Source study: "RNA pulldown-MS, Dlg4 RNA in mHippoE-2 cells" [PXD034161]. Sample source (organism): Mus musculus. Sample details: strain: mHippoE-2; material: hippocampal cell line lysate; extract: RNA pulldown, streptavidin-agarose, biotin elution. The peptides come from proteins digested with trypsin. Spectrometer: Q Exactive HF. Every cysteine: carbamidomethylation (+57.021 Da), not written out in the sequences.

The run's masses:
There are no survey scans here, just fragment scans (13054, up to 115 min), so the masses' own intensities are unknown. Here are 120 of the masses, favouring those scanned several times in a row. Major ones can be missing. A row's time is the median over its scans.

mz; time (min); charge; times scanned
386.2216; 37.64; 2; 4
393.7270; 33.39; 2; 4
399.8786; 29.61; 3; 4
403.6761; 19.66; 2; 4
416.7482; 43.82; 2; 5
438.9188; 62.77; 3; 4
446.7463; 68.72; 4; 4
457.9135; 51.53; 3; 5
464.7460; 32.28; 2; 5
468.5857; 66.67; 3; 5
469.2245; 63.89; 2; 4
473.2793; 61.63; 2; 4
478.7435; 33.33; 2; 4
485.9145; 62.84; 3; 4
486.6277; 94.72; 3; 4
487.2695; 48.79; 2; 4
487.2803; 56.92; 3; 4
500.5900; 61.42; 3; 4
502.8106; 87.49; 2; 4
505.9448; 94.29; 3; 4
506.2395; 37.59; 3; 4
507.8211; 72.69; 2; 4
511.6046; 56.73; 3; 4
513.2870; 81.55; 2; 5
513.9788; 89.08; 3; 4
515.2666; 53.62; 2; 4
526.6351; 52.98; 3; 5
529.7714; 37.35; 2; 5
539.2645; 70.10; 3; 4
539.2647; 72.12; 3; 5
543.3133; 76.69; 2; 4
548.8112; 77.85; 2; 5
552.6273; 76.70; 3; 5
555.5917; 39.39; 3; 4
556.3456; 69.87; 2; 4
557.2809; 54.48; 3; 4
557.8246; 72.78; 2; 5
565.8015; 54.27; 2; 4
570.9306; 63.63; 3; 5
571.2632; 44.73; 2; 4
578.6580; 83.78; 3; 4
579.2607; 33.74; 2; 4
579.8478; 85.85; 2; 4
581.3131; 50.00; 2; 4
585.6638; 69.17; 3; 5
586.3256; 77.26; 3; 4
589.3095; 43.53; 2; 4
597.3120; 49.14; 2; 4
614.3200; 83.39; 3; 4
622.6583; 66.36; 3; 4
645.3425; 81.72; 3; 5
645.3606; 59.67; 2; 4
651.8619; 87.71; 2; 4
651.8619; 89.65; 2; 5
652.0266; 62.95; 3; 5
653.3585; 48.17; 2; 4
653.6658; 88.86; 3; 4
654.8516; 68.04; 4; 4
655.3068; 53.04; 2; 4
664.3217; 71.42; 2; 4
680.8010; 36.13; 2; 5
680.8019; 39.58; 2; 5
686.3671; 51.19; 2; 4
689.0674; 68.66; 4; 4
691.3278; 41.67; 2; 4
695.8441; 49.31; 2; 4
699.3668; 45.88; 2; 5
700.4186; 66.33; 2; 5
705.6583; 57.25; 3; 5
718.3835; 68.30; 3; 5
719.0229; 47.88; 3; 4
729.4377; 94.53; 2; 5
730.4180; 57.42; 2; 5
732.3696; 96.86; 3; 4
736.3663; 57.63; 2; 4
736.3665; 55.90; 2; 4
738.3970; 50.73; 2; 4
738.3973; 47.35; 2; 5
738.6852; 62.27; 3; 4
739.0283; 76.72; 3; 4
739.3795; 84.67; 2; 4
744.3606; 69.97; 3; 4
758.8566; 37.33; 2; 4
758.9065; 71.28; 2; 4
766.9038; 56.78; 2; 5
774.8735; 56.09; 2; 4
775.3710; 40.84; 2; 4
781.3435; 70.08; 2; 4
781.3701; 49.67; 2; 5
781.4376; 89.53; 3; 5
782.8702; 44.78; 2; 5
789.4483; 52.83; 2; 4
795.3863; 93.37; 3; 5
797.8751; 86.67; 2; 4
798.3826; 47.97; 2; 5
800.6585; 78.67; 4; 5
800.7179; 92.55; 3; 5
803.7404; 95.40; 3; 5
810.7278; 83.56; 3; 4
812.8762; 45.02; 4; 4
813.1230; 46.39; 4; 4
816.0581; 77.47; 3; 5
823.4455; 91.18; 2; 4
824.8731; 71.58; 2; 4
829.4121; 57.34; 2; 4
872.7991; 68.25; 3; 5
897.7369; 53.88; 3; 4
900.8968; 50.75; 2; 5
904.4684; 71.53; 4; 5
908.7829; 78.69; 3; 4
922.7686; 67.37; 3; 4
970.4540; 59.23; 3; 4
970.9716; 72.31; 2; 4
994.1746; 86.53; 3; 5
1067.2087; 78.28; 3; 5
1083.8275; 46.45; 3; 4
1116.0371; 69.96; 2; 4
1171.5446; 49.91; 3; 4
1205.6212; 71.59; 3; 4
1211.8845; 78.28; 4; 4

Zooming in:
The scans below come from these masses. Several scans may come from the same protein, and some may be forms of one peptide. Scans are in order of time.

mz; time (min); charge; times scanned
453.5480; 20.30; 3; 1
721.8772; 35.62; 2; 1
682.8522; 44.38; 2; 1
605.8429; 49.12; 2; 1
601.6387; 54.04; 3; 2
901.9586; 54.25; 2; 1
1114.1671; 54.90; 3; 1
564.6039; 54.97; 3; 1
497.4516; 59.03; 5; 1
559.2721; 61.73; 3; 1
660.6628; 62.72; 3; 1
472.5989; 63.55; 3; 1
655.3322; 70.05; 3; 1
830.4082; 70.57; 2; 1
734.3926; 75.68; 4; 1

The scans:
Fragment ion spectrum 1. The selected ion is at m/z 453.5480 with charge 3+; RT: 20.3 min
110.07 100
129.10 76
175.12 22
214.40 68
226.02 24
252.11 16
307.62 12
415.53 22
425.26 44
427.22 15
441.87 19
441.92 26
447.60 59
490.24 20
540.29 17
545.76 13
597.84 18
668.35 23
Peak assignments:
H immonium	110.07
y(3)	425.26
y(5)	668.35
y(1)	175.12
y(10) 3+	415.53
y(8) 2+	490.24
y(4)	540.29
b(3)	252.11
y(9)-NH3 2+	545.76
Possible peptides:
#1 GGHQSSHQDHLR (high)

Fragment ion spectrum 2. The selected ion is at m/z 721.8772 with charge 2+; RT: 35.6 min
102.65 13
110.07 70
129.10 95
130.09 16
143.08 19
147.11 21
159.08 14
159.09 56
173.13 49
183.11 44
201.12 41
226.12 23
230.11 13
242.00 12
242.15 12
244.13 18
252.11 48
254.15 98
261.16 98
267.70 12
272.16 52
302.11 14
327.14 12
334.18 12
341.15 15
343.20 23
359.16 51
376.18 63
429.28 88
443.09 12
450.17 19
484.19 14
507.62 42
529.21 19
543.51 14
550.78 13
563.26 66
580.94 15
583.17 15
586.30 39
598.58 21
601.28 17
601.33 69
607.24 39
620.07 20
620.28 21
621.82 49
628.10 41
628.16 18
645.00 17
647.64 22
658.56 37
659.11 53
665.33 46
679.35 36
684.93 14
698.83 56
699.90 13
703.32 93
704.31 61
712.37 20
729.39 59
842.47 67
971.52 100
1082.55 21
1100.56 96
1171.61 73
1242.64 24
Peak assignments:
y(9)	971.52
b(3)-H2O	254.15
y(10)	1100.56
y(1)-H2O	129.10
y(4)	429.28
y(11)	1171.61
y(6)	601.33
y(8)	842.47
y(7)	729.39
b(3)	272.16
int SAAE	359.16
y(12) 2+	621.82
a(2)	173.13
y(13) 2+	665.33
b(2)-H2O	183.11
b(2)	201.12
y(11) 2+	586.30
y(12)	1242.64
b(4)	343.20
y(1)	147.11
y(10)-H2O	1082.55
y(7)-NH3	712.37
int AA	143.08
b(6)	601.28
y(1)-NH3	130.09
int SA	159.08
y(10) 2+	550.78
int SAA	230.11
int IQ	242.15
Possible peptides:
#1 LSAAEEIQGDGPKK (high)

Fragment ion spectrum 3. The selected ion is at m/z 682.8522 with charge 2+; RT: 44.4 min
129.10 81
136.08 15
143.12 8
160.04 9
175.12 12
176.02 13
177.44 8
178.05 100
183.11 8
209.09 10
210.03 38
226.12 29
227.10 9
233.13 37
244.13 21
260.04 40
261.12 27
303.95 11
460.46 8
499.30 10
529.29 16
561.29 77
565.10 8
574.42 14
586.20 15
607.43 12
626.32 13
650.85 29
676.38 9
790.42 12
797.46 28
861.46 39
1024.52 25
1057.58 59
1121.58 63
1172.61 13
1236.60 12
Peak assignments:
y(9) 2+	561.29
y(9)	1121.58
y(9)-CH4SO	1057.58
y(7)	861.46
prec-CH4SO 2+	650.85
b(2)-H2O	226.12
y(7)-CH4SO	797.46
y(8)	1024.52
b(2)	244.13
y(9)-CH4SO 2+	529.29
Y immonium	136.08
y(10)-CH4SO	1172.61
y(10)	1236.60
y(1)	175.12
y(6)	790.42
y(4)-CH4SO	499.30
y(5)	676.38
b(2)-NH3	227.10
Possible peptides:
#1 KDPYANLM(+15.99)LQR (high)

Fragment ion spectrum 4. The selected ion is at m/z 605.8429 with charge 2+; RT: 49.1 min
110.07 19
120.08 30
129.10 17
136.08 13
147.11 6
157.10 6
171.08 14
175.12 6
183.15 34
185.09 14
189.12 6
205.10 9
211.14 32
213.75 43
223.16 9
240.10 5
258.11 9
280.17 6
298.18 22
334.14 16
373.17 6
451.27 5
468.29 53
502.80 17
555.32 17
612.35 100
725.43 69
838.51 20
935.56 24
Peak assignments:
y(6)	612.35
y(7)	725.43
y(4)	468.29
int PI-CO	183.15
int PI	211.14
y(9)	935.56
int SPI	298.18
y(8)	838.51
y(10)-H2O 2+	502.80
y(5)	555.32
b(2)-H2O	171.08
int SP	185.09
b(3)-H2O	258.11
b(4)	373.17
int SP-CO	157.10
int SPI-H2O	280.17
y(1)	175.12
y(4)-NH3	451.27
Possible peptides:
#1 STSPIIGSPPVR (high)

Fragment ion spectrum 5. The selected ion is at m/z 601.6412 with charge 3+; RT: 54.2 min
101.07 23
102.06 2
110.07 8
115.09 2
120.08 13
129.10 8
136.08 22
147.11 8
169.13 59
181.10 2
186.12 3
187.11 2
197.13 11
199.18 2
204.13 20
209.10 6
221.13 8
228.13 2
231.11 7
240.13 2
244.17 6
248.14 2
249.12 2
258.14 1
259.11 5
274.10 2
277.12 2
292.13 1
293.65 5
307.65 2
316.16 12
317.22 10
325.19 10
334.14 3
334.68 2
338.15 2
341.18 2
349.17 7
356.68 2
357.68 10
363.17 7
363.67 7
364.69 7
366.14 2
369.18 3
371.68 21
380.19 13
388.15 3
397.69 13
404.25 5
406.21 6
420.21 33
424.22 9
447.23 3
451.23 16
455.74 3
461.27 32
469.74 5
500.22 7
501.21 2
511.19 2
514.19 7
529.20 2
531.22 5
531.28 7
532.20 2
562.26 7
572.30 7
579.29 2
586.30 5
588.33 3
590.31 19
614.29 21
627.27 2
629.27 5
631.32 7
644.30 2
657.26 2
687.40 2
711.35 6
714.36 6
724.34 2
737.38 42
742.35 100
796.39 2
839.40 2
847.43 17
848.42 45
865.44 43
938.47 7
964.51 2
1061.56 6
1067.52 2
Peak assignments:
b(6)	742.35
int PV-CO	169.13
y(8)-NH3	848.42
y(8)	865.44
y(7)	737.38
b(7) 2+	420.21
y(5)	461.27
Q immonium	101.07
Y immonium	136.08
b(6) 2+	371.68
b(5)	614.29
y(2)	204.13
y(6)	590.31
y(8)-H2O	847.43
b(4)	451.23
b(3)	380.19
F immonium	120.08
int PV	197.13
int QPV	325.19
y(3)	317.22
y(8)-H2O 2+	424.22
y(1)	147.11
H immonium	110.07
y(1)-H2O	129.10
b(8)	938.47
int HAYQ	500.22
y(6)-H2O	572.30
y(10) 2+	531.28
b(6)-NH3 2+	363.17
a(6)	714.36
int HA	209.10
y(10)	1061.56
y(4)	404.25
a(5)	586.30
b(8) 2+	469.74
int FE-H2O	259.11
y(2)-H2O	186.12
int FEG	334.14
b(6)-H2O	724.34
y(9)	964.51
int FE	277.12
int FE-CO	249.12
int EHA	338.15
E immonium	102.06
b(5) 2+	307.65
int GSL-H2O	240.13
b(7)	839.40
int EHAY	501.21
int EGS	274.10
y(2)-NH3	187.11
int VQ	228.13
int GSL	258.14
int YQ	292.13
Possible peptides:
#1 LEHAYQPVQFEGSLGK (high)

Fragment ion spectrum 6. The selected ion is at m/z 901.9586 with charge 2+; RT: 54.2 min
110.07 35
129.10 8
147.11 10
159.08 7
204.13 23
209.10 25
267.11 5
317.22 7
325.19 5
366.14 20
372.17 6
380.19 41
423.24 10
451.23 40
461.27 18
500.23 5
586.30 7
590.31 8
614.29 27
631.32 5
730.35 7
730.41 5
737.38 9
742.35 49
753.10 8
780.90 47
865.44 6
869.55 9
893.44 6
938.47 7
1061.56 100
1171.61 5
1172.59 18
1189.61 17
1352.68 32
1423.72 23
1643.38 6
Same neutral mass as scan 5, in a different charge state and at about the same time. Shared peaks include that scan's y(1), y(2), y(3), y(5), y(6), y(7), y(8) and y(10).
Peak assignments:
y(10)	1061.56
b(6)	742.35
y(14) 2+	780.90
b(3)	380.19
b(4)	451.23
H immonium	110.07
y(12)	1352.68
b(5)	614.29
int HA	209.10
y(13)	1423.72
y(2)	204.13
y(5)	461.27
y(11)-NH3	1172.59
y(11)	1189.61
y(1)	147.11
a(4)	423.24
y(7)	737.38
y(6)	590.31
y(1)-H2O	129.10
a(5)	586.30
b(8)	938.47
y(3)	317.22
y(8)	865.44
int HAY	372.17
prec-NH3 2+	893.44
y(11)-H2O	1171.61
int EH	267.11
int HAYQ	500.23
int QPV	325.19
Possible peptides:
#1 LEHAYQPVQFEGSLGK (high)

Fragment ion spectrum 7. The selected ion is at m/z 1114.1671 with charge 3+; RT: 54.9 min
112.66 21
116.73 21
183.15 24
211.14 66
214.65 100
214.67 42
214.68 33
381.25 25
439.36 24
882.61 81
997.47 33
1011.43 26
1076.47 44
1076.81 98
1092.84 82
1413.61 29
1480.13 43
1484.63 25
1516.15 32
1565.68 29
Peak assignments:
y(29) 3+ isotope	1076.81
prec-CH4SO 3+	1092.84
b(2)	211.14
y(29) 3+	1076.47
y(8)	997.47
y(27) 2+	1516.15
y(28) 2+	1565.68
b(4)	381.25
a(2)	183.15
Possible peptides:
#1 LPVAADEQTGN(+0.98)GERDEM(+15.99)DLLGDHEENLAER (low)

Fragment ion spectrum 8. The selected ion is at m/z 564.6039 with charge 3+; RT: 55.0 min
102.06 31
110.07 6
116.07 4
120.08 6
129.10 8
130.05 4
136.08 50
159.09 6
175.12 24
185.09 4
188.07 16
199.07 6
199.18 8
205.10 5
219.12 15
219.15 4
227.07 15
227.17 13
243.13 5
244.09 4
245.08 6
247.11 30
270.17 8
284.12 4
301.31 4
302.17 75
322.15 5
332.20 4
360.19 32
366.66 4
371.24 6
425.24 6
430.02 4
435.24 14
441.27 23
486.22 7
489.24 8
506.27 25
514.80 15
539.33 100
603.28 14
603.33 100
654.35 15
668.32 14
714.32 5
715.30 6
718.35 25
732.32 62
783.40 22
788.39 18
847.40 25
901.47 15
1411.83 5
Peak assignments:
y(5)-CH4SO	539.33
y(5)	603.33
y(5) 2+	302.17
b(6)	732.32
b(3)	360.19
E immonium	102.06
b(2)	247.11
y(6)	718.35
y(7)	847.40
y(4)	506.27
y(1)	175.12
y(7)-CH4SO	783.40
a(2)	219.12
int ED-H2O	227.07
y(6)-CH4SO	654.35
y(3)	435.24
b(5)	603.28
b(6)-CH4SO	668.32
y(5)-CH4SO 2+	270.17
b(4)	489.24
int IENE	486.22
b(6)-NH3	715.30
int ED	245.08
y(3)-CH4SO	371.24
b(4)-CH4SO	425.24
y(2)	322.15
int IE	243.13
b(6)-H2O	714.32
int EN	244.09
int DPA	284.12
a(3)	332.20
Possible peptides:
#1 M(+15.99)VIENELEDPAIM(+15.99)R (high)

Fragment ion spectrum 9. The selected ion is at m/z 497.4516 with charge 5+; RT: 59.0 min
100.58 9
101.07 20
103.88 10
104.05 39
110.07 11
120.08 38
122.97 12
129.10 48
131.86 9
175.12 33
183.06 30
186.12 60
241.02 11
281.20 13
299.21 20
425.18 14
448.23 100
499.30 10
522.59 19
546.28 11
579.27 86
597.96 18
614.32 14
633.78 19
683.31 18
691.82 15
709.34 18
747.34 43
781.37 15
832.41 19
Peak assignments:
y(3)	448.23
y(4)	579.27
b(2)	186.12
M immonium	104.05
F immonium	120.08
y(1)	175.12
b(3)	299.21
Q immonium	101.07
b(15) 2+	832.41
b(16) 3+	597.96
b(13) 2+	709.34
b(3)-H2O	281.20
H immonium	110.07
Possible peptides:
#1 GKLPGQERPSDDHFVQIMCIR (fairly high)

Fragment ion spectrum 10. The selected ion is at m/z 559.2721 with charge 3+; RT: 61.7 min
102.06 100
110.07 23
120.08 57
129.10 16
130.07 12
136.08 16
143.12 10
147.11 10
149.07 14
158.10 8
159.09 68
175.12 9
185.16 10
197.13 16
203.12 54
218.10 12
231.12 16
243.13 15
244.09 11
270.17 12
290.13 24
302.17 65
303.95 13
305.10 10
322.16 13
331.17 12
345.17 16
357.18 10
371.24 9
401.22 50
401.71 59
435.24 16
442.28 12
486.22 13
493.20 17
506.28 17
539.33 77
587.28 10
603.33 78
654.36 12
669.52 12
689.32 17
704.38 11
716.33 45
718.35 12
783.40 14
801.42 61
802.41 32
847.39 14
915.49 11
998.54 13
Compared with scan 8, this peptide measures about 16.00 Da lighter. The peaks in common include scan 8's y(1), y(2), y(3), y(4), y(5), y(5) 2+, y(6) and y(7). Shifted by that mass: that scan's b(2) to 231.12, b(5) to 587.28, b(6) to 716.33.
Peak assignments:
E immonium	102.06
y(5)	603.33
y(5)-CH4SO	539.33
y(5) 2+	302.17
a(2)	203.12
b(6)	716.33
y(4)	506.28
y(3)	435.24
b(2)	231.12
y(7)-CH4SO	783.40
y(7)	847.39
int IENE	486.22
y(2)	322.16
y(6)-CH4SO	654.36
y(4)-CH4SO	442.28
y(5)-CH4SO 2+	270.17
y(6)	718.35
int IEN	357.18
b(5)	587.28
y(3)-CH4SO	371.24
y(1)	175.12
Possible peptides:
#1 MVIENELEDPAIM(+15.99)R (high)

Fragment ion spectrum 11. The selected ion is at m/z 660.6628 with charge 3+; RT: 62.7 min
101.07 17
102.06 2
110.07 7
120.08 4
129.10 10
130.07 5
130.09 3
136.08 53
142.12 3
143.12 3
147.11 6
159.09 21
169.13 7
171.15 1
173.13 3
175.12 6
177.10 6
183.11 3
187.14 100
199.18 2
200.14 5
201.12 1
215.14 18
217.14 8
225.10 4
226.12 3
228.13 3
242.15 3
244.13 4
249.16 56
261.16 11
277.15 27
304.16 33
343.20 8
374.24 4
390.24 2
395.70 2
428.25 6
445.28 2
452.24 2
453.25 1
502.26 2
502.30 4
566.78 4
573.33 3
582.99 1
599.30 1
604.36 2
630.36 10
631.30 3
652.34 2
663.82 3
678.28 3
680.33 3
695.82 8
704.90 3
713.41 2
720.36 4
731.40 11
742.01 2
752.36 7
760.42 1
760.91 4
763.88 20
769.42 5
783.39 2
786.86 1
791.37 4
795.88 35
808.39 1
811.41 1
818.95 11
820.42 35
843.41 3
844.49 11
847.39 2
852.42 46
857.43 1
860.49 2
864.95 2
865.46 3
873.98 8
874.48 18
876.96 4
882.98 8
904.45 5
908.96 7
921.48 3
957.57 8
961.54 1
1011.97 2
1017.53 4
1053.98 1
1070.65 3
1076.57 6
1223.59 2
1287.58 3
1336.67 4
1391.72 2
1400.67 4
Peak assignments:
a(2)	249.16
Y immonium	136.08
y(14) 2+	852.42
y(14)-CH4SO 2+	820.42
y(13) 2+	795.88
y(2)	304.16
b(2)	277.15
y(13)-CH4SO 2+	763.88
y(11) 2+	695.82
y(12) 2+	752.36
y(15) 2+	908.96
y(1)	175.12
y(12)-CH4SO 2+	720.36
y(15)-CH4SO 2+	876.96
y(9) 2+	566.78
y(10) 2+	631.30
y(14)-H2O 2+	843.41
y(11)-CH4SO 2+	663.82
y(8) 2+	502.26
y(7)-CH4SO	783.39
y(7)	847.39
b(3)	390.24
E immonium	102.06
y(13)-H2O 2+	786.86
y(10)-CH4SO 2+	599.30
Possible peptides:
#1 YLLSLEEERPALM(+15.99)DER (high)
Probably co-isolated: IMNTFSVVPSPK, 2+, precursor 660.36. Ions: y(1) 147.11, y(4) 428.25, y(7) 713.41, y(8) 860.49, y(9) 961.54

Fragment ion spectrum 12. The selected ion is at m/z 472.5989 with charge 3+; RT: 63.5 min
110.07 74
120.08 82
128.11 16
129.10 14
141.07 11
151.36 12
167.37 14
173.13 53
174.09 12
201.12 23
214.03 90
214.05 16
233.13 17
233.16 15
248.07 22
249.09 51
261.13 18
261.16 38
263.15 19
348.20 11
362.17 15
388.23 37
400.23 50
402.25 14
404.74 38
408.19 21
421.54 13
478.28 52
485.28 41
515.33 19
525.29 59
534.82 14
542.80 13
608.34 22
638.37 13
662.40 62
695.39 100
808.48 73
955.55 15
Peak assignments:
y(6)	695.39
F immonium	120.08
H immonium	110.07
y(7)	808.48
y(4)	525.29
a(2)	173.13
y(8) 2+	478.28
int TM(+15.99)	249.09
y(7) 2+	404.74
int LF	261.16
y(3)	388.23
b(2)	201.12
y(10) 2+	608.34
int M(+15.99)LF	408.19
y(4) 2+	263.15
int M(+15.99)L	261.13
int M(+15.99)L-CO	233.13
y(8)	955.55
int LF-CO	233.16
int TM(+15.99)L	362.17
y(9) 2+	534.82
y(5)	638.37
y(6) 2+	348.20
Possible peptides:
#1 VTM(+15.99)LFLGLHNVR (high)

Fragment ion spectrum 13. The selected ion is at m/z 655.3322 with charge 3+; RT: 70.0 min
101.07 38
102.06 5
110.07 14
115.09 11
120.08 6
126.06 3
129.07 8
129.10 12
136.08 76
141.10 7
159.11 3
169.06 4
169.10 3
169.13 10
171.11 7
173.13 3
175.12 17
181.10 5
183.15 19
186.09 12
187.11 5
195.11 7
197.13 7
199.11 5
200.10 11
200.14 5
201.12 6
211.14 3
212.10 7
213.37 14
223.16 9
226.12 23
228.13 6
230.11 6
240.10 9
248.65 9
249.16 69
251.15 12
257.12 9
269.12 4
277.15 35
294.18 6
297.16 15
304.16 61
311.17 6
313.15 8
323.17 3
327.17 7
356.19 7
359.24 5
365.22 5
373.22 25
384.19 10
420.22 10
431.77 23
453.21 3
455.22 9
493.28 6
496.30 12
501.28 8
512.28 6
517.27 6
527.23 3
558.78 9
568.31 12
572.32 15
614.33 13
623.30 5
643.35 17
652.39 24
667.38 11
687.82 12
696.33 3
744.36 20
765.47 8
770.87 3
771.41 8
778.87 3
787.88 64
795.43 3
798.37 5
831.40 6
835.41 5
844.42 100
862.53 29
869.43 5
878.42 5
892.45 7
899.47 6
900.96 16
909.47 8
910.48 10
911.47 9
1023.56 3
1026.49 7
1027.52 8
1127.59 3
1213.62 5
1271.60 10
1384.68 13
Compared with scan 11, this peptide measures about 15.99 Da lighter. The peaks in common include scan 11's b(2), y(1) and y(2). Moved by the same mass, divided by the ion's charge: that scan's y(7) to 831.40, y(9) 2+ to 558.78, y(10) 2+ to 623.30, y(11) 2+ to 687.82, y(12) 2+ to 744.36.
Peak assignments:
y(14) 2+	844.42
Y immonium	136.08
a(2)	249.16
y(13) 2+	787.88
y(2)	304.16
b(2)	277.15
y(12) 2+	744.36
y(1)	175.12
y(15) 2+	900.96
y(11) 2+	687.82
y(9) 2+	558.78
int PA-CO	141.10
y(15)-NH3 2+	892.45
int LS	201.12
y(7)	831.40
y(14)-H2O 2+	835.41
y(10) 2+	623.30
E immonium	102.06
int LS-CO	173.13
int PA	169.10
y(13)-H2O 2+	778.87
Possible peptides:
#1 YLLSLEEERPALMDER (high)
Probably co-isolated: HLM(+15.99)ELSALDKQEELTPLGVHLAR, 4+, precursor 654.85. Ions: b(2) 251.15, y(3) 359.24, y(4) 496.30, b(4) 527.23, y(6) 652.39, y(7) 765.47, y(8) 862.53, b(9) 1026.49

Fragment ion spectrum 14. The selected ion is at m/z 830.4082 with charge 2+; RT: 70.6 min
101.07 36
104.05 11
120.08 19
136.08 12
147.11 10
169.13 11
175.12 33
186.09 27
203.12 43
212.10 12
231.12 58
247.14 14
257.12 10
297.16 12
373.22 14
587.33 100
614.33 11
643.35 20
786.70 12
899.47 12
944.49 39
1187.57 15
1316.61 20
Against scan 10, this peptide measures about 15.99 Da lighter. Shared peaks include that scan's b(2) and y(1). Moved by the same mass: scan 10's y(5) to 587.33.
Peak assignments:
y(5)	587.33
b(2)	231.12
a(2)	203.12
y(8)	944.49
y(1)	175.12
y(11)	1316.61
y(10)	1187.57
M immonium	104.05
Possible peptides:
#1 MVIENELEDPAIMR (fairly high)

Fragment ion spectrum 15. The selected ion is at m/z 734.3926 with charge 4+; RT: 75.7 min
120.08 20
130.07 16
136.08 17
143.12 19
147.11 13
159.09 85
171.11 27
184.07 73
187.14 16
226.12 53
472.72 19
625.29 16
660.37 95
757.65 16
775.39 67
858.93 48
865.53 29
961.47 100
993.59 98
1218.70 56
Peak assignments:
y(8)	961.47
b(9)	993.59
y(6)	660.37
W immonium	159.09
y(7)	775.39
b(11)	1218.70
int QP	226.12
y(16) 2+	858.93
b(8)	865.53
b(2)	171.11
a(2)	143.12
y(8)-NH3 2+	472.72
Possible peptides:
#1 AVQTRPVLQPQPGSLNSSIWDGSEVLR (fairly high)

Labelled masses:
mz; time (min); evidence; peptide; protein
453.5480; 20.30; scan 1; GGHQSSHQDHLR; Patl1
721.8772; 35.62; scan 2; LSAAEEIQGDGPKK; Patl1
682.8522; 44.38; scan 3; KDPYANLM(+15.99)LQR; Patl1
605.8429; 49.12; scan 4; STSPIIGSPPVR; Patl1
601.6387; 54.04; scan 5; LEHAYQPVQFEGSLGK; Patl1
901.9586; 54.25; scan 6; LEHAYQPVQFEGSLGK; Patl1
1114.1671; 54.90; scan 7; LPVAADEQTGN(+0.98)GERDEM(+15.99)DLLGDHEENLAER (uncertain); Patl1, if the peptide is right
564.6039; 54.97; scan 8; M(+15.99)VIENELEDPAIM(+15.99)R; Patl1
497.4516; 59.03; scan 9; GKLPGQERPSDDHFVQIMCIR; Patl1
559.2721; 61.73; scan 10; MVIENELEDPAIM(+15.99)R; Patl1
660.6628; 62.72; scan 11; YLLSLEEERPALM(+15.99)DER; Patl1
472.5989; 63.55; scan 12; VTM(+15.99)LFLGLHNVR; Dars1
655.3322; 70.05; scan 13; YLLSLEEERPALMDER; Patl1
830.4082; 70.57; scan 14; MVIENELEDPAIMR; Patl1
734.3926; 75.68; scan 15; AVQTRPVLQPQPGSLNSSIWDGSEVLR; Patl1

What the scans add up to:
- Scans 1, 2, 3, 4, 5, 6, 8, 9, 10, 11, 13, 14 and 15: 9 peptides of Protein PAT1 homolog 1 (Patl1, Q3TC46). These scans cover residues 93-133, 177-188, 386-408, 443-456, 469-484, 543-558 and 571-591 of its 770 residues. Scan 7 may belong here too.